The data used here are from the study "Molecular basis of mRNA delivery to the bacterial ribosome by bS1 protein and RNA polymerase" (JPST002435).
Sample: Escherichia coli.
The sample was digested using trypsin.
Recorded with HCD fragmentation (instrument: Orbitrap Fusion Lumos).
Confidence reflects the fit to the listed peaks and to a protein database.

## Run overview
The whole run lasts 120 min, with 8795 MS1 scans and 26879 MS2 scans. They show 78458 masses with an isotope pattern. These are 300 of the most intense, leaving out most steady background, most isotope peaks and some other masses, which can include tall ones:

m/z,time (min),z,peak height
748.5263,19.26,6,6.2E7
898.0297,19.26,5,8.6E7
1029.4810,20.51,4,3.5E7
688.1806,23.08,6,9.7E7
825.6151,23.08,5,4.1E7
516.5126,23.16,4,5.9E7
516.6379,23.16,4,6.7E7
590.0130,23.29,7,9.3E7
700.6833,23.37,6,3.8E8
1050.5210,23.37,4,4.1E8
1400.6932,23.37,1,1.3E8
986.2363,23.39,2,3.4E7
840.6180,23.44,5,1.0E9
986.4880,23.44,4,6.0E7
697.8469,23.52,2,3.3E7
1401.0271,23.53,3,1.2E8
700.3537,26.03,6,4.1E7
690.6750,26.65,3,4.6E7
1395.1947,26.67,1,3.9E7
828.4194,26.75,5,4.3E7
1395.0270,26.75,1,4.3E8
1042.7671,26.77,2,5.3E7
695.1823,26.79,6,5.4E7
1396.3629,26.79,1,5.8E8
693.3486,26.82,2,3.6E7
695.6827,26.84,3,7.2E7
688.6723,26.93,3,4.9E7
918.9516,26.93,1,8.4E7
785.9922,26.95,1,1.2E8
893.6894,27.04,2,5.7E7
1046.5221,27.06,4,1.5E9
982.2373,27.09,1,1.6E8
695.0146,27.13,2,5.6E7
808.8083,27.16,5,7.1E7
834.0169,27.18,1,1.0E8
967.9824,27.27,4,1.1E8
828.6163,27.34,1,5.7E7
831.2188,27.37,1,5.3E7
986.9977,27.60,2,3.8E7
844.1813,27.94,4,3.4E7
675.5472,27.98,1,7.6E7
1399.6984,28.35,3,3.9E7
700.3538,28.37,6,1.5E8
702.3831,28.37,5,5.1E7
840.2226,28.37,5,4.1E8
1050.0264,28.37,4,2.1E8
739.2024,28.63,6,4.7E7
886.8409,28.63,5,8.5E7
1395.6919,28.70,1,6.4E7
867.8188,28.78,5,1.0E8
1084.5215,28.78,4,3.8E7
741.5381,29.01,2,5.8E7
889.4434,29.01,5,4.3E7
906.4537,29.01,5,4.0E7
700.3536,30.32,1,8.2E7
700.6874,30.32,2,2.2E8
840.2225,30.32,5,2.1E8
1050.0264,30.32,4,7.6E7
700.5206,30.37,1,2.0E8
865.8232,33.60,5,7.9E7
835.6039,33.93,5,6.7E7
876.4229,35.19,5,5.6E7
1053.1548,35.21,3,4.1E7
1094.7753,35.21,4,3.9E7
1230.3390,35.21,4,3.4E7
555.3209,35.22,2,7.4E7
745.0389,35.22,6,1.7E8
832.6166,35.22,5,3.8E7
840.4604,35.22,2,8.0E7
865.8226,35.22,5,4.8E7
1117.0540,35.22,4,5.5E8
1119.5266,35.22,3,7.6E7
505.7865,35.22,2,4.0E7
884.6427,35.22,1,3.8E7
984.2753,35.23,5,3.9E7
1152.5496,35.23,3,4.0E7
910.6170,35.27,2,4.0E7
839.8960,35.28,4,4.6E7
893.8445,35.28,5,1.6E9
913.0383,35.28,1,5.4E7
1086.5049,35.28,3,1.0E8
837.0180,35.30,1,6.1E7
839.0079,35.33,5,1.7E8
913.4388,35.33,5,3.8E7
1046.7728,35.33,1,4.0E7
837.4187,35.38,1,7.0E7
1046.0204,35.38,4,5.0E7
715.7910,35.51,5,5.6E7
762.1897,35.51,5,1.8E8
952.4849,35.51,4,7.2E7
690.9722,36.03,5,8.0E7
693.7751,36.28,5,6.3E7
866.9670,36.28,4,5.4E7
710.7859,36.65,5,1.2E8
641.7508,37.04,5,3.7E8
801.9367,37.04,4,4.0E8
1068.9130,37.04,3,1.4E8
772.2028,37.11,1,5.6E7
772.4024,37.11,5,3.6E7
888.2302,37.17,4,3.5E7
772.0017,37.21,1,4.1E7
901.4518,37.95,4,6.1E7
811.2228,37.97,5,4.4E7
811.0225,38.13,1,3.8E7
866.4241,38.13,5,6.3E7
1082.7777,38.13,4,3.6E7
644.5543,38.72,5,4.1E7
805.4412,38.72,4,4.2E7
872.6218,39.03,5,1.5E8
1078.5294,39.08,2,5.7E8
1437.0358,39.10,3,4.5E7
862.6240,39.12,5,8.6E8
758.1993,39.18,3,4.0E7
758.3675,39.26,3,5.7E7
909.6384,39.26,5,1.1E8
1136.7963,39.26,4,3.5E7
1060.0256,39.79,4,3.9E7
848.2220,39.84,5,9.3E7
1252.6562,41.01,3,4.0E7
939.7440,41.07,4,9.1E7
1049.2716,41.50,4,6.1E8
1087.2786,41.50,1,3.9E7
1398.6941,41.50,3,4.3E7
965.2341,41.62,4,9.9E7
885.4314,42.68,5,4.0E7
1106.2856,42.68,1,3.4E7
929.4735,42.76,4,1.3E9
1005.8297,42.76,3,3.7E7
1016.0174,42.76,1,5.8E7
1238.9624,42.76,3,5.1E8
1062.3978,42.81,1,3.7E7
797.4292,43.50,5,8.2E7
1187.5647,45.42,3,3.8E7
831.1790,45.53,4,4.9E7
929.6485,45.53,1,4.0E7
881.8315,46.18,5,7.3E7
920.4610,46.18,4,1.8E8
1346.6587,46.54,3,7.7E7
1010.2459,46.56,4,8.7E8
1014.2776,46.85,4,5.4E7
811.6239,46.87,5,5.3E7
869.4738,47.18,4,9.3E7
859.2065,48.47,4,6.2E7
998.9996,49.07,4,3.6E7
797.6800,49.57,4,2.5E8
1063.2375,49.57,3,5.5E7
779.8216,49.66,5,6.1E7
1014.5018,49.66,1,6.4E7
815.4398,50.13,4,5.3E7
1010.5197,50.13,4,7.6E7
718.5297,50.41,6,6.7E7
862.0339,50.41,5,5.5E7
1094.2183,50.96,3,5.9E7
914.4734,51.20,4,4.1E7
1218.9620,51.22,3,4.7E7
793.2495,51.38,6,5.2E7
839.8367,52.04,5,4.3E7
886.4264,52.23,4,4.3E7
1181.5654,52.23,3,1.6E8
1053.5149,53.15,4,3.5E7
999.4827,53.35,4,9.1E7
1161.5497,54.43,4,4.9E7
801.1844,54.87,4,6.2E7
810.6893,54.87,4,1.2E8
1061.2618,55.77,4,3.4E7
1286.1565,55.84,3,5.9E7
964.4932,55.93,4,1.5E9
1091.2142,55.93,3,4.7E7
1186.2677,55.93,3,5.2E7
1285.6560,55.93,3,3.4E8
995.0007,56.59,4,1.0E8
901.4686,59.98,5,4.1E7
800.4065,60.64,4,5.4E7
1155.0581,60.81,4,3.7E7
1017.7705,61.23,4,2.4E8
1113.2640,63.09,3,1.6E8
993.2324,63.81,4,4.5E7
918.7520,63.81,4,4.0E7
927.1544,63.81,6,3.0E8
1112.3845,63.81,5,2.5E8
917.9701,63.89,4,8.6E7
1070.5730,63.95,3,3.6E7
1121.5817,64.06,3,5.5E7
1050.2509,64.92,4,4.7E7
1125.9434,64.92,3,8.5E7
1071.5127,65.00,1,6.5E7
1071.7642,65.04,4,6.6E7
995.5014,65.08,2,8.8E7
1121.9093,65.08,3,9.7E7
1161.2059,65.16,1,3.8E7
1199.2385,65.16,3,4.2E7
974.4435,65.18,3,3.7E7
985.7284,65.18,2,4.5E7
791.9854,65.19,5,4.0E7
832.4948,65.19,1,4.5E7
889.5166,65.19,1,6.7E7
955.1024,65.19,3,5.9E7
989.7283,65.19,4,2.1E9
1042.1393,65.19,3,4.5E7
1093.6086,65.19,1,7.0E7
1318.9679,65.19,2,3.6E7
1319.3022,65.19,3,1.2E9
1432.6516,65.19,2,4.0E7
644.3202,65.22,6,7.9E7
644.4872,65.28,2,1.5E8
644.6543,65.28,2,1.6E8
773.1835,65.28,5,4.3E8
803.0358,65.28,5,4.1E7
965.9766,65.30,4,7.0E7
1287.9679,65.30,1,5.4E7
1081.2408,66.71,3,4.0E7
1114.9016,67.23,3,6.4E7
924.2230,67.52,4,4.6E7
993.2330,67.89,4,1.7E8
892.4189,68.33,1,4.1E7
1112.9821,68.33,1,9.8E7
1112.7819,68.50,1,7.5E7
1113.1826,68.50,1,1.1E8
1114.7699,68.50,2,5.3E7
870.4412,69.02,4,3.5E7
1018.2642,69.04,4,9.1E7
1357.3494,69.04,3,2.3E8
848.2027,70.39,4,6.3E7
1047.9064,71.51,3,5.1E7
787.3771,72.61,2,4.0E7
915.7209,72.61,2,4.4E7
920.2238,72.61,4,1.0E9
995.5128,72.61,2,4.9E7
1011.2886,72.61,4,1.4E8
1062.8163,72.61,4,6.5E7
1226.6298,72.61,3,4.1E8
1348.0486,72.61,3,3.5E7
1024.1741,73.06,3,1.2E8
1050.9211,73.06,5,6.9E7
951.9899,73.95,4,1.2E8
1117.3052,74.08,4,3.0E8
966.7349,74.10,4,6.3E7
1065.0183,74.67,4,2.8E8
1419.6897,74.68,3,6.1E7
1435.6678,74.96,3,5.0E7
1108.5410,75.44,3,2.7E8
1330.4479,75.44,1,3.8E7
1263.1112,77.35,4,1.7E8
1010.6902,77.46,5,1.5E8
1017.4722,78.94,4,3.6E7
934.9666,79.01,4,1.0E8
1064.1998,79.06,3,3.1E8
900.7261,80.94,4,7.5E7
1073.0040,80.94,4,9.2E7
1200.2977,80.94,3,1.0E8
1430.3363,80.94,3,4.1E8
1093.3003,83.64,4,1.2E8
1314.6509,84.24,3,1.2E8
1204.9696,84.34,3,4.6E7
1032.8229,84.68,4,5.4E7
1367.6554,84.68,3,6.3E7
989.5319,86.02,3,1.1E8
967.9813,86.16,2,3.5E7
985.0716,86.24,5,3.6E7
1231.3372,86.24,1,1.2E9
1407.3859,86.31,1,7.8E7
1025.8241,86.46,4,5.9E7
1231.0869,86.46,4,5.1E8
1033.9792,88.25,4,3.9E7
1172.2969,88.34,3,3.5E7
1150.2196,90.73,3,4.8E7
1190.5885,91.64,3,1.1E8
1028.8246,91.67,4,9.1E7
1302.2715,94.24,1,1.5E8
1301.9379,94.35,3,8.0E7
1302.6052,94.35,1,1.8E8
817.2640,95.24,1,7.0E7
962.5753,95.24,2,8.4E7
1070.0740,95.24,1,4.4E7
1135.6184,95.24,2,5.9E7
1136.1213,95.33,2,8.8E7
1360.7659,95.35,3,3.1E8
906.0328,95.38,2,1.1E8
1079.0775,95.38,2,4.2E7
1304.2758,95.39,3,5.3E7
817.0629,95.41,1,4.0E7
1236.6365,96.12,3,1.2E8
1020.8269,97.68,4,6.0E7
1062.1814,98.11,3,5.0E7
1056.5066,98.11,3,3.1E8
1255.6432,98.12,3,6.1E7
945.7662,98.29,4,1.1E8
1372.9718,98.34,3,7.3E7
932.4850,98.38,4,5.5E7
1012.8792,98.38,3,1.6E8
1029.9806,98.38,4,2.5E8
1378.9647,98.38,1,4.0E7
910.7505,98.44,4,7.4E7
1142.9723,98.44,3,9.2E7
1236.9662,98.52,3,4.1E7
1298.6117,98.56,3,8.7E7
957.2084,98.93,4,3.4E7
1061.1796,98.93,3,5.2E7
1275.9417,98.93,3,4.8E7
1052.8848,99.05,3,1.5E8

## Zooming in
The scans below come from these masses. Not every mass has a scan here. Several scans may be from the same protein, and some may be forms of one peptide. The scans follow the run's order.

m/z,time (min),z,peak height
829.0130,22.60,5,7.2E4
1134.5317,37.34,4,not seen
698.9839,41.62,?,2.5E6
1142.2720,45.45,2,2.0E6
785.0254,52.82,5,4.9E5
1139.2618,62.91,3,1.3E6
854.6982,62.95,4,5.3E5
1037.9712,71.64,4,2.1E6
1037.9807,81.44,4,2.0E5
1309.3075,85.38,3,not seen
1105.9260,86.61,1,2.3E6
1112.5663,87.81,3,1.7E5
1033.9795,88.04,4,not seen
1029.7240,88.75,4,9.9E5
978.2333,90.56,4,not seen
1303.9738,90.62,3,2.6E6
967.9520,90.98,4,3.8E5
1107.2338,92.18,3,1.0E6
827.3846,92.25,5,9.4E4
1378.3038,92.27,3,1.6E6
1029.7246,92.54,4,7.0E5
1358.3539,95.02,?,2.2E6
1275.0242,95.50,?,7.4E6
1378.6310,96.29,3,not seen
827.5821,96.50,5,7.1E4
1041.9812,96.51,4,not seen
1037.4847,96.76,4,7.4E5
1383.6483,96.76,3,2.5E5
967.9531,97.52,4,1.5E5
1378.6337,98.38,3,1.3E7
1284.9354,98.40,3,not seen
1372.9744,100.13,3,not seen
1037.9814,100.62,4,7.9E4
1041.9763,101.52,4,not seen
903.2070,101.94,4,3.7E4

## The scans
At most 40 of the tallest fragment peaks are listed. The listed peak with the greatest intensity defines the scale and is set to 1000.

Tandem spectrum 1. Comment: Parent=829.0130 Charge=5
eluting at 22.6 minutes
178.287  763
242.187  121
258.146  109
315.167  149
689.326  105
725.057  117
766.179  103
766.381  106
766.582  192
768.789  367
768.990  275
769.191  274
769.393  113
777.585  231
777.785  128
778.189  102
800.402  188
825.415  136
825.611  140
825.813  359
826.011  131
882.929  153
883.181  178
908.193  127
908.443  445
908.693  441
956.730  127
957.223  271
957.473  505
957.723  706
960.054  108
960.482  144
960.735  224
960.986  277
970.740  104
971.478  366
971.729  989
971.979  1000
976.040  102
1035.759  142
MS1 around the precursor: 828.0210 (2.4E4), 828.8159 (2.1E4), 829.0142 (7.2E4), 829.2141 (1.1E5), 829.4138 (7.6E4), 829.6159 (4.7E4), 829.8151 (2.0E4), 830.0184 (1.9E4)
Peak assignments: none
Potential peptides: unassigned

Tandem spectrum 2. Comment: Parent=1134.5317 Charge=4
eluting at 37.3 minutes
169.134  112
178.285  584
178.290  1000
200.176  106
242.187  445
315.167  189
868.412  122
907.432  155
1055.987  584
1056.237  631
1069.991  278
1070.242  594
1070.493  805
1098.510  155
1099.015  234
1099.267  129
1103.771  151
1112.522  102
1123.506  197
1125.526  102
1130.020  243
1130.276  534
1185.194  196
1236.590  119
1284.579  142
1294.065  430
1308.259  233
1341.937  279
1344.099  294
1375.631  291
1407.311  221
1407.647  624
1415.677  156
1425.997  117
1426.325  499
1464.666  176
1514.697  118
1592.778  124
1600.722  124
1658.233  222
Peak assignments: none
Potential peptides: unknown

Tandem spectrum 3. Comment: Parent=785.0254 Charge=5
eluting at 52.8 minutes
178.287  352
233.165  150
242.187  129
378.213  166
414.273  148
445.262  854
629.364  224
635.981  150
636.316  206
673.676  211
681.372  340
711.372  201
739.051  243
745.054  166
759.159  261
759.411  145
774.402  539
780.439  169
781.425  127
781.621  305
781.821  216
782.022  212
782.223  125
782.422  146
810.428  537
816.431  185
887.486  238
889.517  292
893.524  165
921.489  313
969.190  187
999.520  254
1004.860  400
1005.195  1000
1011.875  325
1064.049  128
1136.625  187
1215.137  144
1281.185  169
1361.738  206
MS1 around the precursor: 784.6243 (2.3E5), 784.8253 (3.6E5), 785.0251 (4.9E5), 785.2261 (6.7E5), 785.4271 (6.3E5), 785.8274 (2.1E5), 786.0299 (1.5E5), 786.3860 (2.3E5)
Peak assignments: 378.213 b6++; 414.273 y4; 635.981 b16+++; 636.316 b16+++ 13C; 673.676 b17+++; 681.372 y12++; 711.372 b18+++; 745.054 b19+++; 780.439 y7; 781.425 prec-H2O^5; 781.621 prec-NH3^5; 781.821 prec-NH3^5 13C; 782.022 prec-NH3^5 13C2; 782.223 prec-NH3^5 13C3; 816.431 b21+++; 893.524 y8; 1136.625 y10; 1215.137 b21-H2O++; 1361.738 y12
Potential peptides:
1. RRDDLVPEMTLQANHELLTLTLPQGWLTQHPLGK, highly likely

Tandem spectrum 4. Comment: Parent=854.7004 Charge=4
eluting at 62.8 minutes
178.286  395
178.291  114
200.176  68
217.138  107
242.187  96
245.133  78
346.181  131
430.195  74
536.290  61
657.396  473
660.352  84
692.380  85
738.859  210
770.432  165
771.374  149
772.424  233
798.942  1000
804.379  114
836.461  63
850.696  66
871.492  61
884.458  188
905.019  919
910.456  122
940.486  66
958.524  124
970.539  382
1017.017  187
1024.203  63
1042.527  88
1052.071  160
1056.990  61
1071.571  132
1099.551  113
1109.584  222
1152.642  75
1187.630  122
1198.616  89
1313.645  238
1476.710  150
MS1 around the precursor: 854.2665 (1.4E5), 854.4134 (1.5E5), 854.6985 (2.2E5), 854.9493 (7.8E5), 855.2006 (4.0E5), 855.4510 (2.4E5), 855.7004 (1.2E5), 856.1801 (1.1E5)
Peak assignments: 217.138 a2; 242.187 y2-H2O; 245.133 b2; 346.181 b3; 430.195 QSVD internal; 657.396 y6; 692.380 y13++; 770.432 y14++; 771.374 b7; 772.424 y7; 798.942 y15++; 871.492 y8; 884.458 b8; 905.019 y17++; 958.524 y9; 970.539 y18++; 1017.017 b19++; 1024.203 y29+++; 1042.527 b10; 1052.071 y19++; 1099.551 b11; 1109.584 y20++; 1187.630 y11; 1198.616 b12; 1313.645 b13; 1476.710 b14
Potential peptides:
1. IMTPEQALSAGVDYMVIGRPVTQSVDPAQTLK, almost certain

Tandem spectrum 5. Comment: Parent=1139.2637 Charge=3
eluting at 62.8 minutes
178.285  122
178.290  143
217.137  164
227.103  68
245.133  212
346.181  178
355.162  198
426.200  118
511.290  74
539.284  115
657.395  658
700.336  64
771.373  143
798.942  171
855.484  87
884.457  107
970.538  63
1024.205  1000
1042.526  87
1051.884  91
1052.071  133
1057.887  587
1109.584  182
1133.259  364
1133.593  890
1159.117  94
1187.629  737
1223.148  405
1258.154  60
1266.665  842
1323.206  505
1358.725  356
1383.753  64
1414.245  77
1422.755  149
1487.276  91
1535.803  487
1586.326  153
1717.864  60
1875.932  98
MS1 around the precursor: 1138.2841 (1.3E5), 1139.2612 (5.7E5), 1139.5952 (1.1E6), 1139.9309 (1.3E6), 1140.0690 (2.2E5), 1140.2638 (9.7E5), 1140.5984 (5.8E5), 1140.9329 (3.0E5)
The same neutral mass as scan 4, at another charge and at about the same time. The peaks in common include that scan's b10, y6, y11, y15++, y18++, y19++, y20++ and y29+++.
Peak assignments: 217.137 a2; 227.103 PE internal; 245.133 b2; 346.181 b3; 355.162 PEQ internal; 426.200 PEQA internal; 511.290 PAQTL internal; 539.284 PEQAL internal; 657.395 y6; 700.336 b6; 771.373 b7; 798.942 y15++; 855.484 y16++; 884.457 b8; 970.538 y18++; 1024.205 y29+++; 1042.526 b10; 1052.071 y19++; 1057.887 y30+++; 1109.584 y20++; 1133.259 prec-H2O+++; 1133.593 prec-NH3+++; 1159.117 y21++; 1187.629 y11; 1223.148 y23++; 1258.154 y24-NH3++; 1266.665 y24++; 1323.206 y25++; 1358.725 y26++; 1383.753 y13; 1414.245 y27-NH3++; 1422.755 y27++; 1487.276 y28++; 1535.803 y29++; 1586.326 y30++
Potential peptides:
1. IMTPEQALSAGVDYMVIGRPVTQSVDPAQTLK, almost certain

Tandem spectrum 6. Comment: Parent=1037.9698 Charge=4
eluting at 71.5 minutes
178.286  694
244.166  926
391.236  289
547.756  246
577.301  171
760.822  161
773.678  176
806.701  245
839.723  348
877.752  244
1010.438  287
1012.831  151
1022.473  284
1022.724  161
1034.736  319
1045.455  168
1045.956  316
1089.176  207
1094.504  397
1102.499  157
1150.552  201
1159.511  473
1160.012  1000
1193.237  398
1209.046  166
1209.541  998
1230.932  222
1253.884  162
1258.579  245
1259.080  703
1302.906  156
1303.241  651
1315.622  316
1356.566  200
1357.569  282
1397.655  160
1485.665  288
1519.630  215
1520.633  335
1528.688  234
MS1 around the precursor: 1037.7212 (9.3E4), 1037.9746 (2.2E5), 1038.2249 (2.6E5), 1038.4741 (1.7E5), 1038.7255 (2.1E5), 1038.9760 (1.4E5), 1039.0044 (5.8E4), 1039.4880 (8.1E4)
Peak assignments: 244.166 y2; 391.236 y3; 547.756 y9++; 577.301 y5; 773.678 b20+++; 806.701 b21+++; 839.723 b22+++; 1010.438 b17++; 1045.956 b18++; 1094.504 y9; 1102.499 b19++; 1160.012 b20++; 1209.541 y10; 1259.080 b22++; 1315.622 b23++; 1356.566 y11; 1357.569 y11 13C; 1519.630 y12; 1520.633 y12 13C
Potential peptides:
1. TYLNGDHVTHPDFMLYDALDVVLYM(ox)DPM(ox)C(cam)LDAFPK, highly likely

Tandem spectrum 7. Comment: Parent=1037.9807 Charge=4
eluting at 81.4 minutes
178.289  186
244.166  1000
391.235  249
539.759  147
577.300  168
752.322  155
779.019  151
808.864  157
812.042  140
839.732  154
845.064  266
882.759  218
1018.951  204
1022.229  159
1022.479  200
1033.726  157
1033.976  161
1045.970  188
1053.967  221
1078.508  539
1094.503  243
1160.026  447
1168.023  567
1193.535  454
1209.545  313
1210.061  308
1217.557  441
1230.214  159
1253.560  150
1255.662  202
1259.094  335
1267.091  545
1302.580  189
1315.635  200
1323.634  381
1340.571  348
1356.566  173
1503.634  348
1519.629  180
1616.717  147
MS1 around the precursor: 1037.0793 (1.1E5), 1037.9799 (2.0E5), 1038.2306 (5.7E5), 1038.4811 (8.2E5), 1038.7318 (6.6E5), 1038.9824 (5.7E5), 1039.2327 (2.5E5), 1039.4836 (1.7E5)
Same precursor as scan 6, but 10 min later. A modification may sit on another residue here, which would move the fragments between the two sites. Shared peaks include scan 6's y2, y3 and y5.
Peak assignments: 244.166 y2; 391.235 y3; 539.759 y9++; 577.300 y5; 752.322 y12++; 779.019 b20+++; 808.864 y13++; 812.042 b21+++; 845.064 b22+++; 882.759 b23+++; 1033.726 prec-NH3++++; 1033.976 prec-NH3++++ 13C; 1053.967 b18++; 1078.508 y9; 1168.023 b20++; 1193.535 y10; 1217.557 b21++; 1253.560 b32+++; 1267.091 b22++; 1302.580 b33+++; 1323.634 b23++; 1340.571 y11; 1503.634 y12; 1616.717 y13
Potential peptides:
1. TYLNGDHVTHPDFM(ox)LYDALDVVLYM(ox)DPMC(cam)LDAFPK, highly likely

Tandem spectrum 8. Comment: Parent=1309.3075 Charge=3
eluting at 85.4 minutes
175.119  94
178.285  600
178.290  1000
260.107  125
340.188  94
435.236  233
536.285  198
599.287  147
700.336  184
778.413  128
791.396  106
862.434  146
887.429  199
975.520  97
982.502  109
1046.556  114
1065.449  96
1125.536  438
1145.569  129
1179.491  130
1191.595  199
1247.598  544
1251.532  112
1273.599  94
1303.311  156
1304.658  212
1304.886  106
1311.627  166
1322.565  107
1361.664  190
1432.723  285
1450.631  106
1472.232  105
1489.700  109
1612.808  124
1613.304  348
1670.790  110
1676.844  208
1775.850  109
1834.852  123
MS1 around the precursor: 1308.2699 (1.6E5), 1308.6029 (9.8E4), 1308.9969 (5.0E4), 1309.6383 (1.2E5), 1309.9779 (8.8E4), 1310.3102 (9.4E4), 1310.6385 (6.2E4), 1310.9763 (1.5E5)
Peak assignments: 791.396 y6; 862.434 y7; 975.520 y8; 1046.556 y9; 1125.536 y20++; 1247.598 y22++; 1303.311 prec-H2O+++; 1304.658 b12; 1311.627 y23++; 1361.664 y12; 1432.723 b13; 1676.844 b15
Potential peptides:
1. VLC(cam)GITADTIM(ox)LQPFPQYDASQVDEAALADTEWLK, highly likely

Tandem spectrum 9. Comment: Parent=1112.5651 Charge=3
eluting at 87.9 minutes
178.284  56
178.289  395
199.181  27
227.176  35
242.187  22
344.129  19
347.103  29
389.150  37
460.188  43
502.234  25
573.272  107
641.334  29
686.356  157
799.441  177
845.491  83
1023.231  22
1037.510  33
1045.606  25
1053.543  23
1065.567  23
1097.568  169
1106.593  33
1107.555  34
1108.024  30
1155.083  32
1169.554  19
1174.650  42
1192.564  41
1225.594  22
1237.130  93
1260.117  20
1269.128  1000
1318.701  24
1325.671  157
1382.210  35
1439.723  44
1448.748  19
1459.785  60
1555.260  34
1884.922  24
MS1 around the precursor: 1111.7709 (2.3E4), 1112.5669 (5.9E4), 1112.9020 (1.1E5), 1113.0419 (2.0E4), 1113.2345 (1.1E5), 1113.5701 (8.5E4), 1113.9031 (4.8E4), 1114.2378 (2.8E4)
Peak assignments: 199.181 a2; 227.176 b2; 344.129 PMD internal; 347.103 AC(cam)D internal; 389.150 C(cam)DL internal; 460.188 IAC(cam)D internal; 502.234 C(cam)DLL internal; 573.272 b5; 686.356 b6; 799.441 b7; 1053.543 y8; 1065.567 y19-CH4SO++; 1097.568 y19++; 1155.083 y20++; 1225.594 y10; 1237.130 y22-CH4SO++; 1260.117 y22-H2O++; 1269.128 y22++; 1325.671 y23++; 1382.210 y24++; 1439.723 y25++; 1555.260 y27++; 1884.922 y16
Potential peptides:
1. IIAC(cam)DLLPMDPIVGVDFLQGDFRDELVM(ox)K, highly likely

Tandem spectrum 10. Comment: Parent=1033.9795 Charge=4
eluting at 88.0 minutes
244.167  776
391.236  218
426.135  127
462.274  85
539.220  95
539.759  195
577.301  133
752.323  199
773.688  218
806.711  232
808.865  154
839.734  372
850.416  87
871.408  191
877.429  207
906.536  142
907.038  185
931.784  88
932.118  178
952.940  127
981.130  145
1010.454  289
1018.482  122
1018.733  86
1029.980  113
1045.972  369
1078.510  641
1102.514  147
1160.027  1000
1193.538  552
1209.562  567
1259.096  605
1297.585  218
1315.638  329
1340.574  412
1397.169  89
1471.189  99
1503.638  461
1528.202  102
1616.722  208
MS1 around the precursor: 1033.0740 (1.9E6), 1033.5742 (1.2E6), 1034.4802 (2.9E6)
Relative to scan 6, this peptide measures about 15.96 Da lighter. Shared peaks include that scan's b20+++, b21+++, b22++, b22+++, b23++, y2, y3 and y5. Shifted by that mass: that scan's y12 to 1503.638.
Peak assignments: 244.167 y2; 391.236 y3; 426.135 YM(ox)D internal; 462.274 y4; 539.220 LYM(ox)D internal; 539.759 y9++; 577.301 y5; 752.323 y12++; 773.688 b20+++; 806.711 b21+++; 808.865 y13++; 839.734 b22+++; 850.416 y7; 871.408 b15++; 877.429 b23+++; 931.784 b24+++; 932.118 b24+++ 13C; 952.940 b16++; 1010.454 b17++; 1045.972 b18++; 1078.510 y9; 1102.514 b19++; 1160.027 b20++; 1193.538 y10; 1209.562 b21++; 1259.096 b22++; 1315.638 b23++; 1340.574 y11; 1397.169 b24++; 1503.638 y12; 1528.202 b26++; 1616.722 y13
Potential peptides:
1. TYLNGDHVTHPDFMLYDALDVVLYM(ox)DPMC(cam)LDAFPK, almost certain

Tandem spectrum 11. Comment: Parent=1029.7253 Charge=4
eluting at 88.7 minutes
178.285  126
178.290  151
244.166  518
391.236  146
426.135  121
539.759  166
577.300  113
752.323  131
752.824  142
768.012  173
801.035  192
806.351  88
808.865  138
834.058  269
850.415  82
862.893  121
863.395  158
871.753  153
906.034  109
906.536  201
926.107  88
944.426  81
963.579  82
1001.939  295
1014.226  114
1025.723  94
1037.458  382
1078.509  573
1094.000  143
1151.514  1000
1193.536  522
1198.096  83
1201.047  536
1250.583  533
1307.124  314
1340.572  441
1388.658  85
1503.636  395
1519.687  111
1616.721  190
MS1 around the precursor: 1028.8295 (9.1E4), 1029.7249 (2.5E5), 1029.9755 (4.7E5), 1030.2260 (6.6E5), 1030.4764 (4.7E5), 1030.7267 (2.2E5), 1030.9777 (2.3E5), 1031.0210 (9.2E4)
Compared with scan 10, this peptide measures about 17.02 Da lighter. Shared peaks include that scan's y9, y9++, y10, y11, y12, y12++, y13 and y13++. Shifted by that mass, divided by the ion's charge: scan 10's b15++ to 862.893, b16++ to 944.426, b17++ to 1001.939, b18++ to 1037.458, b19++ to 1094.000.
Peak assignments: 244.166 y2; 391.236 y3; 426.135 YM(ox)D internal; 539.759 y9++; 577.300 y5; 752.323 y12++; 752.824 y12++ 13C; 768.012 b20+++; 801.035 b21+++; 806.351 b14++; 808.865 y13++; 834.058 b22+++; 850.415 y7; 862.893 b15++; 863.395 b15++ 13C; 871.753 b23+++; 926.107 b24+++; 944.426 b16++; 1001.939 b17++; 1037.458 b18++; 1078.509 y9; 1094.000 b19++; 1151.514 b20++; 1193.536 y10; 1201.047 b21++; 1250.583 b22++; 1307.124 b23++; 1340.572 y11; 1388.658 b24++; 1503.636 y12; 1519.687 b26++; 1616.721 y13
Potential peptides:
1. TYLN(-nh3)GDHVTHPDFMLYDALDVVLYM(ox)DPMC(cam)LDAFPK, about even

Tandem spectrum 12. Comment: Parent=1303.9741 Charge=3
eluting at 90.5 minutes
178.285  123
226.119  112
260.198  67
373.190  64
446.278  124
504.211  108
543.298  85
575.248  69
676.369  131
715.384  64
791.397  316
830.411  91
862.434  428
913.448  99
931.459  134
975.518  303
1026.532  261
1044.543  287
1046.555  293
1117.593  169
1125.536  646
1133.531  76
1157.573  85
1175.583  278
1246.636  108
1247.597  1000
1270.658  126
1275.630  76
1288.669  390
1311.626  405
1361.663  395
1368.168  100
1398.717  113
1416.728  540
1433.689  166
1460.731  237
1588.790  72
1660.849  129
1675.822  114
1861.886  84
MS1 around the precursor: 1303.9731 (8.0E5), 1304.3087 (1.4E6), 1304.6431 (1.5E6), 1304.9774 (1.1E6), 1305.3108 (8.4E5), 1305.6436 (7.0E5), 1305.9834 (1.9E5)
Against scan 8, the neutral mass is about 16.00 Da lighter. Shared peaks include scan 8's y6, y7, y8, y9, y12, y20++, y22++ and y23++. Shifted by that mass: scan 8's b12 to 1288.669, b13 to 1416.728, b15 to 1660.849.
Peak assignments: 226.119 QP internal; 260.198 y2; 373.190 b3; 446.278 y3; 504.211 PQYD internal; 543.298 b5; 575.248 PQYDA internal; 676.369 y5; 715.384 b7; 791.397 y6; 830.411 b8; 862.434 y7; 913.448 b9-H2O; 931.459 b9; 975.518 y8; 1026.532 b10-H2O; 1044.543 b10; 1046.555 y9; 1117.593 y10; 1125.536 y20++; 1157.573 b11-H2O; 1175.583 b11; 1246.636 y11; 1247.597 y22++; 1270.658 b12-H2O; 1288.669 b12; 1311.626 y23++; 1361.663 y12; 1368.168 y24++; 1398.717 b13-H2O; 1416.728 b13; 1433.689 y25++; 1460.731 y13; 1588.790 y14; 1660.849 b15; 1675.822 y15; 1861.886 y17
Potential peptides:
1. VLC(cam)GITADTIMLQPFPQYDASQVDEAALADTEWLK, almost certain

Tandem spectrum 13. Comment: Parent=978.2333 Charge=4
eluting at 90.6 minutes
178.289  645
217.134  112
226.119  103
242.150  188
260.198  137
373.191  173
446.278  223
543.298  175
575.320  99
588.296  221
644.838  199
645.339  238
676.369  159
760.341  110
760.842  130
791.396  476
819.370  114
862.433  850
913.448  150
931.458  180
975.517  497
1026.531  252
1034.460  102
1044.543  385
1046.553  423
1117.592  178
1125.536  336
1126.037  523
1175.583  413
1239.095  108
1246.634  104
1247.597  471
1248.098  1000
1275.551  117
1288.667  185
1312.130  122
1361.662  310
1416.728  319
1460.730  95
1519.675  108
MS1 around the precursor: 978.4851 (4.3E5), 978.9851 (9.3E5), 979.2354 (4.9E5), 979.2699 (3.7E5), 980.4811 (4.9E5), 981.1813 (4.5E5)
The same neutral mass as scan 12, at another charge and at about the same time. Recurring here: scan 12's y8, y9, y10, y11, y12, y13, y20++ and y22++.
Peak assignments: 226.119 QP internal; 242.150 LQ internal; 260.198 y2; 373.191 b3; 446.278 y3; 543.298 b5; 575.320 y4; 676.369 y5; 791.396 y6; 862.433 y7; 913.448 b9-H2O; 931.458 b9; 975.517 y8; 1026.531 b10-H2O; 1044.543 b10; 1046.553 y9; 1117.592 y10; 1125.536 y20++; 1126.037 y20++ 13C; 1175.583 b11; 1246.634 y11; 1247.597 y22++; 1248.098 y22++ 13C; 1288.667 b12; 1361.662 y12; 1416.728 b13; 1460.730 y13
Potential peptides:
1. VLC(cam)GITADTIMLQPFPQYDASQVDEAALADTEWLK, almost certain

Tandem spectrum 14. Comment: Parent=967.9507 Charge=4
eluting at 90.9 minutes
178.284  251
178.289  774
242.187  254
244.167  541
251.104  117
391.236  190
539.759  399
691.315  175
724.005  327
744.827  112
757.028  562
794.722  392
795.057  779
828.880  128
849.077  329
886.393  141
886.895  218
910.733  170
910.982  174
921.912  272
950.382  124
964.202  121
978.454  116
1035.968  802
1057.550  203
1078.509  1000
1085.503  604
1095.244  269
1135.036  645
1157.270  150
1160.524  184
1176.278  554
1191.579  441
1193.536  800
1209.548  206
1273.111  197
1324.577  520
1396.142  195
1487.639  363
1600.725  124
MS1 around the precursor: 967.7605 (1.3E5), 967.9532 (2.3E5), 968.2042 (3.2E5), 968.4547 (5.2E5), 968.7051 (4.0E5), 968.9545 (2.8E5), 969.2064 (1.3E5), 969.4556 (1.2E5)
Relative to scan 10, the neutral mass is about 264.12 Da lighter. Recurring here: that scan's y2, y3, y9, y9++ and y10. Moved by the same mass, divided by the ion's charge: that scan's b26++ to 1396.142 (b24++ here).
Peak assignments: 244.167 y2; 391.236 y3; 539.759 y9++; 724.005 b19+++; 757.028 b20+++; 794.722 b21+++; 795.057 b21+++ 13C; 828.880 b14++; 849.077 b22+++; 886.393 b15++; 886.895 b15++ 13C; 921.912 b16++; 978.454 b17++; 1035.968 b18++; 1078.509 y9; 1085.503 b19++; 1135.036 b20++; 1191.579 b21++; 1193.536 y10; 1273.111 b22++; 1324.577 y11; 1396.142 b24++; 1487.639 y12; 1600.725 y13
Potential peptides:
1. LNGDHVTHPDFM(ox)LYDALDVVLYMDPMC(cam)LDAFPK, highly likely

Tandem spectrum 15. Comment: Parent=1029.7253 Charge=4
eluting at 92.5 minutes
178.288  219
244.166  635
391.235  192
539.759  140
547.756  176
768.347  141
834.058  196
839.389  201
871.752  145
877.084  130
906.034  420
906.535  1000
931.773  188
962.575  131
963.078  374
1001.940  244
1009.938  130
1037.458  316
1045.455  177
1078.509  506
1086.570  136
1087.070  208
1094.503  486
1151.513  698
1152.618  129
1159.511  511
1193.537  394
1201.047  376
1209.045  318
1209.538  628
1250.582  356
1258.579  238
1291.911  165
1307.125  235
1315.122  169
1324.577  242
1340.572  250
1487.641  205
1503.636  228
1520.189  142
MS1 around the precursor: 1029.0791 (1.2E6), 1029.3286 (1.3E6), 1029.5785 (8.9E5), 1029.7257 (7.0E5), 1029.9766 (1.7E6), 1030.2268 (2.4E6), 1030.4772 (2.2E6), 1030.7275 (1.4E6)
Peak assignments: 244.166 y2; 391.235 y3; 539.759 y9++; 839.389 b22+++; 877.084 b23+++; 1009.938 b17++; 1045.455 b18++; 1078.509 y9; 1159.511 b20++; 1193.537 y10; 1209.045 b21++; 1209.538 b21++ 13C; 1258.579 b22++; 1315.122 b23++; 1324.577 y11; 1487.641 y12
Potential peptides:
1. TYLN(-nh3)GDHVTHPDFM(ox)LYDALDVVLYMDPMC(cam)LDAFPK, less likely
2. TYLN(-nh3)GDHVTHPDFMLYDALDVVLYMDPM(ox)C(cam)LDAFPK, less likely
3. TYLN(-nh3)GDHVTHPDFMLYDALDVVLYM(ox)DPMC(cam)LDAFPK, less likely

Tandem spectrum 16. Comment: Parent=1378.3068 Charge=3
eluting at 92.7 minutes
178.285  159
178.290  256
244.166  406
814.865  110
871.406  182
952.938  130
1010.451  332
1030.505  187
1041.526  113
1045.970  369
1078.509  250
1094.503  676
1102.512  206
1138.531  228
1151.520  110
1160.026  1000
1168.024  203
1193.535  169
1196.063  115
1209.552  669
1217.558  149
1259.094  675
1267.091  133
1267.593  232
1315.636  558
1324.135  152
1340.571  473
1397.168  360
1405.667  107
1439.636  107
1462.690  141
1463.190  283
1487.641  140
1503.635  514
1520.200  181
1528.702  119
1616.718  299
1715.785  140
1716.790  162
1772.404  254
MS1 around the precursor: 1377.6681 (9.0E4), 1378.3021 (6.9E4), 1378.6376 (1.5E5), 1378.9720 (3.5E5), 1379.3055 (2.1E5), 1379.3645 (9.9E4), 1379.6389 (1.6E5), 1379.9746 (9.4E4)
Same neutral mass as scan 10, in a different charge state, but 5 min later. A modification may sit on another residue here, which would move the fragments between the two sites. The peaks in common include scan 10's b20++, b22++, b23++, b24++, y2, y11, y12 and y13.
Peak assignments: 244.166 y2; 814.865 b14++; 871.406 b15++; 952.938 b16++; 1010.451 b17++; 1030.505 y9-CH4SO; 1045.970 b18++; 1094.503 y9; 1102.512 b19++; 1138.531 b10; 1151.520 b20-NH3++; 1160.026 b20++; 1259.094 b22++; 1315.636 b23++; 1340.571 y11; 1397.168 b24++; 1439.636 y12-CH4SO; 1462.690 b25++; 1463.190 b25++ 13C; 1503.635 y12; 1520.200 b26++; 1616.718 y13; 1715.785 y14; 1716.790 y14 13C
Potential peptides:
1. TYLNGDHVTHPDFMLYDALDVVLYMDPM(ox)C(cam)LDAFPK, highly likely

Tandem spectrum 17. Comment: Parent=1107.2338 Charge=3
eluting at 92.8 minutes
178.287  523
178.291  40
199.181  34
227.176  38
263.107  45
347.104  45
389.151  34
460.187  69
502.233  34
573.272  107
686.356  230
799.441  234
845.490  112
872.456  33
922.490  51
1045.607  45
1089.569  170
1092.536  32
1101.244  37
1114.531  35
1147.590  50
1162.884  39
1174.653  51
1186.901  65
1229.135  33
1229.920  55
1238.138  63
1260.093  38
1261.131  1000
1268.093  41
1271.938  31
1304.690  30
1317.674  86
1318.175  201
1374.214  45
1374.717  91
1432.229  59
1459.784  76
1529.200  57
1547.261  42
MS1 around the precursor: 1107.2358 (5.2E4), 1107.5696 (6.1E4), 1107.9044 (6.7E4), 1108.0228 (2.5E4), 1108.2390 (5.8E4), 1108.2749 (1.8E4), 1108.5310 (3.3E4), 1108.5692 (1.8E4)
Against scan 9, this peptide measures about 15.99 Da lighter. Shared peaks include that scan's b2, b5, b6 and b7. Shifted by that mass, divided by the ion's charge: that scan's y19++ to 1089.569, y22++ to 1261.131, y23++ to 1317.674, y24++ to 1374.214, y27++ to 1547.261.
Peak assignments: 199.181 a2; 227.176 b2; 347.104 AC(cam)D internal; 389.151 C(cam)DL internal; 460.187 IAC(cam)D internal; 502.233 C(cam)DLL internal; 573.272 b5; 686.356 b6; 799.441 b7; 1089.569 y19++; 1261.131 y22++; 1317.674 y23++; 1318.175 y23++ 13C; 1374.214 y24++; 1374.717 y24++ 13C; 1547.261 y27++
Potential peptides:
1. IIAC(cam)DLLPMDPIVGVDFLQGDFRDELVMK, about even

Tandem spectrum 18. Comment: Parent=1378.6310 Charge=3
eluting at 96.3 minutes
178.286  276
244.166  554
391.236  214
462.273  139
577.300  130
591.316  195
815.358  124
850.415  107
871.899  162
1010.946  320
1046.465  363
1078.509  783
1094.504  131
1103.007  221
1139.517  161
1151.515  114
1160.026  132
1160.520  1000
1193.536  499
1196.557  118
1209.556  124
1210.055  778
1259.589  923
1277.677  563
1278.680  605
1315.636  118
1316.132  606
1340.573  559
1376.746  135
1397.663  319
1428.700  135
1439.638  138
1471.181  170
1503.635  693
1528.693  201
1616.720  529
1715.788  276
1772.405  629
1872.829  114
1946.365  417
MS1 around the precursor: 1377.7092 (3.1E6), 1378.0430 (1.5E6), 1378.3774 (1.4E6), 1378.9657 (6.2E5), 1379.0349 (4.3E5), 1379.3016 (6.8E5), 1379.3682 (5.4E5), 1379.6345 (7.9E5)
Relative to scan 16, the neutral mass is about 0.97 Da heavier. Recurring here: that scan's y2, y11, y12, y13 and y14. Shifted by that mass, divided by the ion's charge: scan 16's b10 to 1139.517, b14++ to 815.358, b15++ to 871.899, b17++ to 1010.946, b18++ to 1046.465.
Peak assignments: 244.166 y2; 391.236 y3; 462.273 y4; 577.300 y5; 815.358 b14++; 850.415 y7; 871.899 b15++; 1010.946 b17++; 1046.465 b18++; 1078.509 y9; 1103.007 b19++; 1139.517 b10; 1151.515 b20-H2O++; 1160.520 b20++; 1193.536 y10; 1196.557 y20++; 1210.055 b21++; 1259.589 b22++; 1316.132 b23++; 1340.573 y11; 1397.663 b24++; 1439.638 y12-CH4SO; 1471.181 b25++; 1503.635 y12; 1528.693 b26++; 1616.720 y13; 1715.788 y14
Potential peptides:
1. TYLN(deam)GDHVTHPDFMLYDALDVVLYM(ox)DPMC(cam)LDAFPK, more likely than not

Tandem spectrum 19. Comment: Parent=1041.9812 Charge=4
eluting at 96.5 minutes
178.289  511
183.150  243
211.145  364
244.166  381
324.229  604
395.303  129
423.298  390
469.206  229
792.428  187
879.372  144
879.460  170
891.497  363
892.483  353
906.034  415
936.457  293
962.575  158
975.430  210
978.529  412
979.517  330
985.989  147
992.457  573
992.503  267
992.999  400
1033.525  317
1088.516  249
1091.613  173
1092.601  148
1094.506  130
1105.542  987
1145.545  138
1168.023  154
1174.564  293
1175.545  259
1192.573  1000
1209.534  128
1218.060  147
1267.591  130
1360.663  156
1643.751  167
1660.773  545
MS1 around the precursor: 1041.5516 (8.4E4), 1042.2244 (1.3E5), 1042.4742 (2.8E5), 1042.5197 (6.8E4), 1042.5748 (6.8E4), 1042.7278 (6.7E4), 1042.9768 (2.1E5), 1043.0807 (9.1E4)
Peak assignments: none
Potential peptides: unidentified

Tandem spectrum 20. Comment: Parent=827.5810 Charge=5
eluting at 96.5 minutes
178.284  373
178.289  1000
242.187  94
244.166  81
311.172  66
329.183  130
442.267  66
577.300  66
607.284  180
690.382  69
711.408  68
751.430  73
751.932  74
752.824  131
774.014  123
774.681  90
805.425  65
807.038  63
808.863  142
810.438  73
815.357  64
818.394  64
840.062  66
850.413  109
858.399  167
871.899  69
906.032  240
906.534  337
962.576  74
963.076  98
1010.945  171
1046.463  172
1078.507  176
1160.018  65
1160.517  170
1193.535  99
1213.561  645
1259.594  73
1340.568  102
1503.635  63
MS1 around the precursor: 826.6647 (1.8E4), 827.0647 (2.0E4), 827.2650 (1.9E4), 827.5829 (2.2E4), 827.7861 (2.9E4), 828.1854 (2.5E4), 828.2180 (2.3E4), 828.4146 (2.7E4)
Relative to scan 16, the neutral mass is about 0.97 Da heavier. Shared peaks include scan 16's y2, y11 and y12. Shifted by that mass, divided by the ion's charge: scan 16's b14++ to 815.357, b15++ to 871.899, b17++ to 1010.945, b18++ to 1046.463, b20++ to 1160.517.
Peak assignments: 244.166 y2; 577.300 y5; 690.382 y6; 774.014 b20+++; 807.038 b21+++; 808.863 y13++; 815.357 b14++; 840.062 b22+++; 850.413 y7; 858.399 y14++; 871.899 b15++; 1010.945 b17++; 1046.463 b18++; 1078.507 y9; 1160.517 b20++; 1193.535 y10; 1259.594 b22++; 1340.568 y11; 1503.635 y12
Potential peptides:
1. TYLN(deam)GDHVTHPDFMLYDALDVVLYM(ox)DPMC(cam)LDAFPK, more likely than not

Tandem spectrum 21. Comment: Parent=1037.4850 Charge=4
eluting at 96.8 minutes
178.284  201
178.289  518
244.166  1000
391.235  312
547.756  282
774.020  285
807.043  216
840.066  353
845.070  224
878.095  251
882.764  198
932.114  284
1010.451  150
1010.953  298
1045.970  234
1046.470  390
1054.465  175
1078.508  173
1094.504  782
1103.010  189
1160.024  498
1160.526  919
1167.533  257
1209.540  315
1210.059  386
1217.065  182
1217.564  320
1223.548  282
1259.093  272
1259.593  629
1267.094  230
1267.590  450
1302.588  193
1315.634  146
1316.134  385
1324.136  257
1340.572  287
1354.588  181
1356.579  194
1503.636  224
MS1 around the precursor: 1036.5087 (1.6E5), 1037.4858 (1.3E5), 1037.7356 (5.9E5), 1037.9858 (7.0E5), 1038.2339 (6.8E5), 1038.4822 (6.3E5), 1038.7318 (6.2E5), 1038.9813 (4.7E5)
Peak assignments: none
Potential peptides: unassigned

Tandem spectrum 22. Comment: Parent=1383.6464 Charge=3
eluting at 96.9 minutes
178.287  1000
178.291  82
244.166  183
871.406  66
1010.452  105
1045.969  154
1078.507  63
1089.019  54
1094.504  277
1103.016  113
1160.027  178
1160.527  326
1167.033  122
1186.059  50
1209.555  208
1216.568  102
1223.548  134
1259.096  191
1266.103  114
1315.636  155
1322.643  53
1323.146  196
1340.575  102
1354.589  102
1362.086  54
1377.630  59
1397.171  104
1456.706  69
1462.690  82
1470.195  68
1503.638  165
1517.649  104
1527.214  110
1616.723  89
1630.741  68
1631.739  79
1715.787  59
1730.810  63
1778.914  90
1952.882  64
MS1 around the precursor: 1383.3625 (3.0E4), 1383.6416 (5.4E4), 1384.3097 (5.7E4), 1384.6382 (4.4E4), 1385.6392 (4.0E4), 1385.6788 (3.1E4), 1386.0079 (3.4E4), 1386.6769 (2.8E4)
The same neutral mass as scan 6, in a different charge state, but 25 min later. Shared peaks include scan 6's b17++, b18++, b20++, b22++, b23++, y2 and y9.
Peak assignments: 244.166 y2; 871.406 b15++; 1010.452 b17++; 1045.969 b18++; 1094.504 y9; 1160.027 b20++; 1160.527 b20++ 13C; 1209.555 b21++; 1259.096 b22++; 1315.636 b23++; 1377.630 prec-H2O+++; 1397.171 b24++; 1616.723 y27-NH3++
Potential peptides:
1. TYLNGDHVTHPDFMLYDALDVVLYM(ox)DPM(ox)C(cam)LDAFPK, highly likely

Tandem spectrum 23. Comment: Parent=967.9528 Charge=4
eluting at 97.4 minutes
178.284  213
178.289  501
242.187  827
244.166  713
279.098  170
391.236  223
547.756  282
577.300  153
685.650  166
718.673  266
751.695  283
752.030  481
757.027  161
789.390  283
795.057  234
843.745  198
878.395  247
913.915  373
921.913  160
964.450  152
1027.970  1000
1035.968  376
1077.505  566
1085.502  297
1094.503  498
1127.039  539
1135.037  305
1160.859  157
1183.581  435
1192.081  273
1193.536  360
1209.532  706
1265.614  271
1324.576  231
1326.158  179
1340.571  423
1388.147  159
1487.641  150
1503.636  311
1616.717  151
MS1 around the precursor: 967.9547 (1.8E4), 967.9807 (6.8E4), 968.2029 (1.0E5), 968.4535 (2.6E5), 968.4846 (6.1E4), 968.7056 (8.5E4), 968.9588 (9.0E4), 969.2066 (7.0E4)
Compared with scan 10, this peptide measures about 264.11 Da lighter. Shared peaks include that scan's y2, y3, y5, y11, y12 and y13. Moved by the same mass, divided by the ion's charge: scan 10's b17++ to 878.395 (b15++ here), b18++ to 913.915 (b16++ here), b20++ to 1027.970 (b18++ here), b20+++ to 685.650 (b18+++ here), b21++ to 1077.505 (b19++ here).
Peak assignments: 244.166 y2; 279.098 YD internal; 391.236 y3; 547.756 y9++; 577.300 y5; 685.650 b18+++; 718.673 b19+++; 751.695 b20+++; 752.030 b20+++ 13C; 789.390 b21+++; 843.745 b22+++; 878.395 b15++; 913.915 b16++; 1027.970 b18++; 1077.505 b19++; 1094.503 y9; 1127.039 b20++; 1183.581 b21++; 1209.532 y10; 1340.571 y11; 1388.147 b24++; 1503.636 y12; 1616.717 y13
Potential peptides:
1. LNGDHVTHPDFMLYDALDVVLYMDPM(ox)C(cam)LDAFPK, highly likely

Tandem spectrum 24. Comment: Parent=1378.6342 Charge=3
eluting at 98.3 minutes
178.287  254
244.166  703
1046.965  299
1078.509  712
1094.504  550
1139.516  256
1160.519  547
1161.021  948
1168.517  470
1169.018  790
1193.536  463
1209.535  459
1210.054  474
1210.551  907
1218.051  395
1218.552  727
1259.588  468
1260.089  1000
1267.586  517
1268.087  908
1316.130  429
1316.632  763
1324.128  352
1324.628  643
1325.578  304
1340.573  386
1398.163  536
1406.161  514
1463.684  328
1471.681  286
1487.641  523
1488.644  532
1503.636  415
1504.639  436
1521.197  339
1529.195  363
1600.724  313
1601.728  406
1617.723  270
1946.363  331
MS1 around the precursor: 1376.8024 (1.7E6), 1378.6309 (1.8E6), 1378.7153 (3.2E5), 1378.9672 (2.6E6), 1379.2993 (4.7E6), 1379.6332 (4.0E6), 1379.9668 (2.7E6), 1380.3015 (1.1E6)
Peak assignments: 244.166 y2; 1078.509 y9; 1139.516 b10; 1168.517 b20++; 1169.018 b20++ 13C; 1193.536 y10; 1209.535 b21-NH3++; 1218.051 b21++; 1218.552 b11-H2O; 1267.586 b22++; 1268.087 b22++ 13C; 1324.128 b23++; 1324.628 b23++ 13C; 1487.641 y12; 1488.644 y12 13C; 1600.724 y13; 1601.728 y13 13C
Potential peptides:
1. TYLN(deam)GDHVTHPDFM(ox)LYDALDVVLYMDPMC(cam)LDAFPK, less likely
2. TYLN(deam)GDHVTHPDFMLYDALDVVLYMDPM(ox)C(cam)LDAFPK, less likely

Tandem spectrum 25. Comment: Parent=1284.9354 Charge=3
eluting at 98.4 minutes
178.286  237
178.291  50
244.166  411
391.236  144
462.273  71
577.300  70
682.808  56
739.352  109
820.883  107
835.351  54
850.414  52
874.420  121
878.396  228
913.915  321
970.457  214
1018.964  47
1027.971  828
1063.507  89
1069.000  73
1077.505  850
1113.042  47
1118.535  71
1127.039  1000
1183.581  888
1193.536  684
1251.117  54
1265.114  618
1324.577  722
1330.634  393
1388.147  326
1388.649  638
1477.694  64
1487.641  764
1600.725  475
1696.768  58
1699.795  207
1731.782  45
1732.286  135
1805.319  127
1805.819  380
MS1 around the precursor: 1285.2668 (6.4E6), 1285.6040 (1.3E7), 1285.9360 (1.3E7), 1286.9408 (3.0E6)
Against scan 14, the neutral mass is about 15.99 Da lighter. Recurring here: scan 14's y2, y3, y10, y11, y12 and y13. Moved by the same mass, divided by the ion's charge: scan 14's b14++ to 820.883, b15++ to 878.396, b16++ to 913.915, b17++ to 970.457, b18++ to 1027.971.
Peak assignments: 244.166 y2; 391.236 y3; 462.273 y4; 577.300 y5; 682.808 b12++; 739.352 b13++; 820.883 b14++; 850.414 y7; 874.420 b8; 878.396 b15++; 913.915 b16++; 970.457 b17++; 1018.964 b18-H2O++; 1027.971 b18++; 1069.000 b19-NH3++; 1077.505 b19++; 1118.535 b20-NH3++; 1127.039 b20++; 1183.581 b21++; 1193.536 y10; 1265.114 b22++; 1324.577 y11; 1330.634 b23++; 1388.147 b24++; 1388.649 b24++ 13C; 1477.694 b13; 1487.641 y12; 1600.725 y13; 1699.795 y14; 1731.782 b30++; 1732.286 b30++ 13C; 1805.319 b31++; 1805.819 b31++ 13C
Potential peptides:
1. LNGDHVTHPDFMLYDALDVVLYMDPMC(cam)LDAFPK, almost certain

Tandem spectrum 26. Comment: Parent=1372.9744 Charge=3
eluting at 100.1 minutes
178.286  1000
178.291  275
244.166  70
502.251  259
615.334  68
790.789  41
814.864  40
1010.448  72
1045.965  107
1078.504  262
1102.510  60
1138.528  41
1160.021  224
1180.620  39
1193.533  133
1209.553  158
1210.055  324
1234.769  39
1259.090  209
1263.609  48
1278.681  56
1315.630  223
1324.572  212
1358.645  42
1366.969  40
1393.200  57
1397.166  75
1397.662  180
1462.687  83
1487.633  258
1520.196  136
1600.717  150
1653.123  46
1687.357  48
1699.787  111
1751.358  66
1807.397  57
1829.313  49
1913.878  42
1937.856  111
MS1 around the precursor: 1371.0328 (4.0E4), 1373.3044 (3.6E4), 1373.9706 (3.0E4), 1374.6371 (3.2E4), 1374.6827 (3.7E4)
Relative to scan 10, this peptide measures about 15.99 Da lighter. The peaks in common include scan 10's b20++, b21++, b22++, b23++, b24++, y2, y9 and y10. Moved by the same mass, divided by the ion's charge: scan 10's b26++ to 1520.196, y11 to 1324.572, y12 to 1487.633, y13 to 1600.717.
Peak assignments: 244.166 y2; 814.864 b14++; 1010.448 b17++; 1045.965 b18++; 1078.504 y9; 1102.510 b19++; 1138.528 b10; 1160.021 b20++; 1193.533 y10; 1209.553 b21++; 1210.055 b21++ 13C; 1259.090 b22++; 1315.630 b23++; 1324.572 y11; 1366.969 prec-H2O+++; 1397.166 b24++; 1397.662 b24++ 13C; 1462.687 b25++; 1487.633 y12; 1520.196 b26++; 1600.717 y13; 1699.787 y14; 1913.878 y16
Potential peptides:
1. TYLNGDHVTHPDFMLYDALDVVLYMDPMC(cam)LDAFPK, highly likely

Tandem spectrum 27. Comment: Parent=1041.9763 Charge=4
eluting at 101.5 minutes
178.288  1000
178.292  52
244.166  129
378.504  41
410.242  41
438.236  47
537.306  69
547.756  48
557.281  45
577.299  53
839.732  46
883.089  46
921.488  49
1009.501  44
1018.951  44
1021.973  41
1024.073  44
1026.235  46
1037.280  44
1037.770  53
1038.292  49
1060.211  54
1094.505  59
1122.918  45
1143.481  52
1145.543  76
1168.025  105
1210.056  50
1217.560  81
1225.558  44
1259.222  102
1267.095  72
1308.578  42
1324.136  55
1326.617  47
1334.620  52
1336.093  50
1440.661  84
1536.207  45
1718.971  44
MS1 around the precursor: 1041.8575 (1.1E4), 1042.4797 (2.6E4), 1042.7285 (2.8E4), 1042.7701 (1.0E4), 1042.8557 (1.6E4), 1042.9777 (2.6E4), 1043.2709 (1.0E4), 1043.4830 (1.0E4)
Peak assignments: 244.166 y2; 547.756 y9++; 577.299 y5; 1094.505 y9; 1225.558 b21++; 1334.620 y22++; 1536.207 b26++
Potential peptides:
1. TYLNGDHVTHPDFM(diox)LYDALDVVLYMDPM(ox)C(cam)LDAFPK, less likely

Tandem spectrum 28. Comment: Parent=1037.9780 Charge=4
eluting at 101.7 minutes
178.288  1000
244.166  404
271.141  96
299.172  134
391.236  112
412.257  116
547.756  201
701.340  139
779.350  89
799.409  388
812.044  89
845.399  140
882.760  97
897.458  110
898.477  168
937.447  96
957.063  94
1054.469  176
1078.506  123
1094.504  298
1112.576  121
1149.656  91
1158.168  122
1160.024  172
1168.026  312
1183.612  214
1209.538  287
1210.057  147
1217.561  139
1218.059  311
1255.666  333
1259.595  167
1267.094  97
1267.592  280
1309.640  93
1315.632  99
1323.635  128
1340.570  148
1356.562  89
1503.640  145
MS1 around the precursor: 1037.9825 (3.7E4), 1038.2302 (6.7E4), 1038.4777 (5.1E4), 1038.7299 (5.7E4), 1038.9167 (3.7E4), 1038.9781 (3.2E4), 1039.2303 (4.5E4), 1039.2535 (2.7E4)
Same precursor as scan 7, but 20 min later. A modification may sit on another residue here, which would move the fragments between the two sites. The peaks in common include scan 7's b21+++, b22++, b23++, b23+++, y2, y3, y11 and y12.
Peak assignments: 244.166 y2; 391.236 y3; 547.756 y9++; 812.044 b21+++; 882.760 b23+++; 1094.504 y9; 1168.026 b20++; 1209.538 y10; 1217.561 b21++; 1218.059 b21++ 13C; 1267.094 b22++; 1267.592 b22++ 13C; 1323.635 b23++; 1340.570 y11; 1503.640 y12
Potential peptides:
1. TYLNGDHVTHPDFM(ox)LYDALDVVLYMDPM(ox)C(cam)LDAFPK, highly likely

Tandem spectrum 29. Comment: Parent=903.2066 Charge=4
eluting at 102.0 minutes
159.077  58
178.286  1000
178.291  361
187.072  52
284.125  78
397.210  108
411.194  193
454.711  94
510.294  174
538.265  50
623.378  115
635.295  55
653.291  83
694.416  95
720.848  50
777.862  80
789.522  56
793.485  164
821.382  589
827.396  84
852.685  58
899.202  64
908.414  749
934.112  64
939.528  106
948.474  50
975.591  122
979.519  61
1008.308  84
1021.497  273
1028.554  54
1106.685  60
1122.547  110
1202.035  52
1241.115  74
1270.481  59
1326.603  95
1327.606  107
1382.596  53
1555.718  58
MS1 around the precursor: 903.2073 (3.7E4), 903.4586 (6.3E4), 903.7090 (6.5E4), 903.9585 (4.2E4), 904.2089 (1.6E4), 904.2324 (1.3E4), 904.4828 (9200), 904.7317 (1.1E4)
Peak assignments: 159.077 a2; 187.072 b2; 284.125 b3; 397.210 b4; 411.194 y7++; 454.711 y8++; 510.294 b5; 538.265 y4; 623.378 b6; 635.295 y11++; 653.291 y5; 694.416 b7; 777.862 y14++; 793.485 b8; 821.382 y7; 827.396 y15++; 908.414 y8; 975.591 b10-H2O; 1021.497 y9; 1106.685 b11; 1122.547 y10; 1202.035 y22++; 1326.603 y12; 1327.606 y12 13C
Potential peptides:
1. DAPLLIAVTVLTSM(ox)EASDLVDLGM(ox)TLSPADYAER, almost certain

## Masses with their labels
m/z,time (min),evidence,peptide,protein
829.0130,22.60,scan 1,unknown,-
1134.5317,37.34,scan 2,unknown,-
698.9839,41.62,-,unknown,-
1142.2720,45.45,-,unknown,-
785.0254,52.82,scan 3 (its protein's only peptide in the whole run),RRDDLVPEMTLQANHELLTLTLPQGWLTQHPLGK,gppA (rests on one peptide)
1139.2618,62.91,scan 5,IMTPEQALSAGVDYMVIGRPVTQSVDPAQTLK,pyrF
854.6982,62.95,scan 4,IMTPEQALSAGVDYMVIGRPVTQSVDPAQTLK,pyrF
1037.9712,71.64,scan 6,TYLNGDHVTHPDFMLYDALDVVLYM(ox)DPM(ox)C(cam)LDAFPK,Glutathione S-transferase class-mu 26 kDa isozyme (P08515)
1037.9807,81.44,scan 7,TYLNGDHVTHPDFM(ox)LYDALDVVLYM(ox)DPMC(cam)LDAFPK,Glutathione S-transferase class-mu 26 kDa isozyme (P08515)
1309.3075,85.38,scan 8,VLC(cam)GITADTIM(ox)LQPFPQYDASQVDEAALADTEWLK,valS
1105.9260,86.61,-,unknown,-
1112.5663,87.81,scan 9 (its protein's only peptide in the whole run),IIAC(cam)DLLPMDPIVGVDFLQGDFRDELVM(ox)K,rlmE (rests on one peptide)
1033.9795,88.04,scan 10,TYLNGDHVTHPDFMLYDALDVVLYM(ox)DPMC(cam)LDAFPK,Glutathione S-transferase class-mu 26 kDa isozyme (P08515)
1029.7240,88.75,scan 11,TYLN(-nh3)GDHVTHPDFMLYDALDVVLYM(ox)DPMC(cam)LDAFPK (uncertain),"Glutathione S-transferase class-mu 26 kDa isozyme (P08515), if the peptide is right"
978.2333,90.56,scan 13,VLC(cam)GITADTIMLQPFPQYDASQVDEAALADTEWLK,valS
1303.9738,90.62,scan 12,VLC(cam)GITADTIMLQPFPQYDASQVDEAALADTEWLK,valS
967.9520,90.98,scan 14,LNGDHVTHPDFM(ox)LYDALDVVLYMDPMC(cam)LDAFPK,Glutathione S-transferase class-mu 26 kDa isozyme (P08515)
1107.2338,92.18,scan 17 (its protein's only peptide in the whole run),IIAC(cam)DLLPMDPIVGVDFLQGDFRDELVMK (uncertain),"rlmE, if the peptide is right (rests on one peptide)"
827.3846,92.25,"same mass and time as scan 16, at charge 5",TYLNGDHVTHPDFMLYDALDVVLYMDPM(ox)C(cam)LDAFPK,Glutathione S-transferase class-mu 26 kDa isozyme (P08515)
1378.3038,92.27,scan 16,TYLNGDHVTHPDFMLYDALDVVLYMDPM(ox)C(cam)LDAFPK,Glutathione S-transferase class-mu 26 kDa isozyme (P08515)
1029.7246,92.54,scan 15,TYLN(-nh3)GDHVTHPDFM(ox)LYDALDVVLYMDPMC(cam)LDAFPK (only a guess),"Glutathione S-transferase class-mu 26 kDa isozyme (P08515), if the peptide is right"
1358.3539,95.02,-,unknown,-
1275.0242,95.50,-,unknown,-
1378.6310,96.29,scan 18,TYLN(deam)GDHVTHPDFMLYDALDVVLYM(ox)DPMC(cam)LDAFPK (uncertain),"Glutathione S-transferase class-mu 26 kDa isozyme (P08515), if the peptide is right"
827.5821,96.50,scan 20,TYLN(deam)GDHVTHPDFMLYDALDVVLYM(ox)DPMC(cam)LDAFPK (uncertain),"Glutathione S-transferase class-mu 26 kDa isozyme (P08515), if the peptide is right"
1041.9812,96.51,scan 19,unknown,-
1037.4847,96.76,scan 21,unknown,-
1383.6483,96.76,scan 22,TYLNGDHVTHPDFMLYDALDVVLYM(ox)DPM(ox)C(cam)LDAFPK,Glutathione S-transferase class-mu 26 kDa isozyme (P08515)
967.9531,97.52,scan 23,LNGDHVTHPDFMLYDALDVVLYMDPM(ox)C(cam)LDAFPK,Glutathione S-transferase class-mu 26 kDa isozyme (P08515)
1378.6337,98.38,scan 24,TYLN(deam)GDHVTHPDFM(ox)LYDALDVVLYMDPMC(cam)LDAFPK (only a guess),"Glutathione S-transferase class-mu 26 kDa isozyme (P08515), if the peptide is right"
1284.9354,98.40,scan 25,LNGDHVTHPDFMLYDALDVVLYMDPMC(cam)LDAFPK,Glutathione S-transferase class-mu 26 kDa isozyme (P08515)
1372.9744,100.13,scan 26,TYLNGDHVTHPDFMLYDALDVVLYMDPMC(cam)LDAFPK,Glutathione S-transferase class-mu 26 kDa isozyme (P08515)
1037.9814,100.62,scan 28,TYLNGDHVTHPDFM(ox)LYDALDVVLYMDPM(ox)C(cam)LDAFPK,Glutathione S-transferase class-mu 26 kDa isozyme (P08515)
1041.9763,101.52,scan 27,TYLNGDHVTHPDFM(diox)LYDALDVVLYMDPM(ox)C(cam)LDAFPK (only a guess),"Glutathione S-transferase class-mu 26 kDa isozyme (P08515), if the peptide is right"
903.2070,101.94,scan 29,DAPLLIAVTVLTSM(ox)EASDLVDLGM(ox)TLSPADYAER,pyrF

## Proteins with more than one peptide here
- Scans 4, 5 and 29: 2 peptides of Orotidine 5'-phosphate decarboxylase (pyrF, P08244). These scans cover residues 120-153 and 204-235 of its 245 residues.
- Scans 6, 7, 10, 14, 16, 22, 23, 25, 26 and 28: 2 peptides of Glutathione S-transferase class-mu 26 kDa isozyme (P08515, Schistosoma japonicum). These scans cover residues 141-175 of its 218 residues. Scans 11, 15, 18, 20, 24 and 27 may belong here too.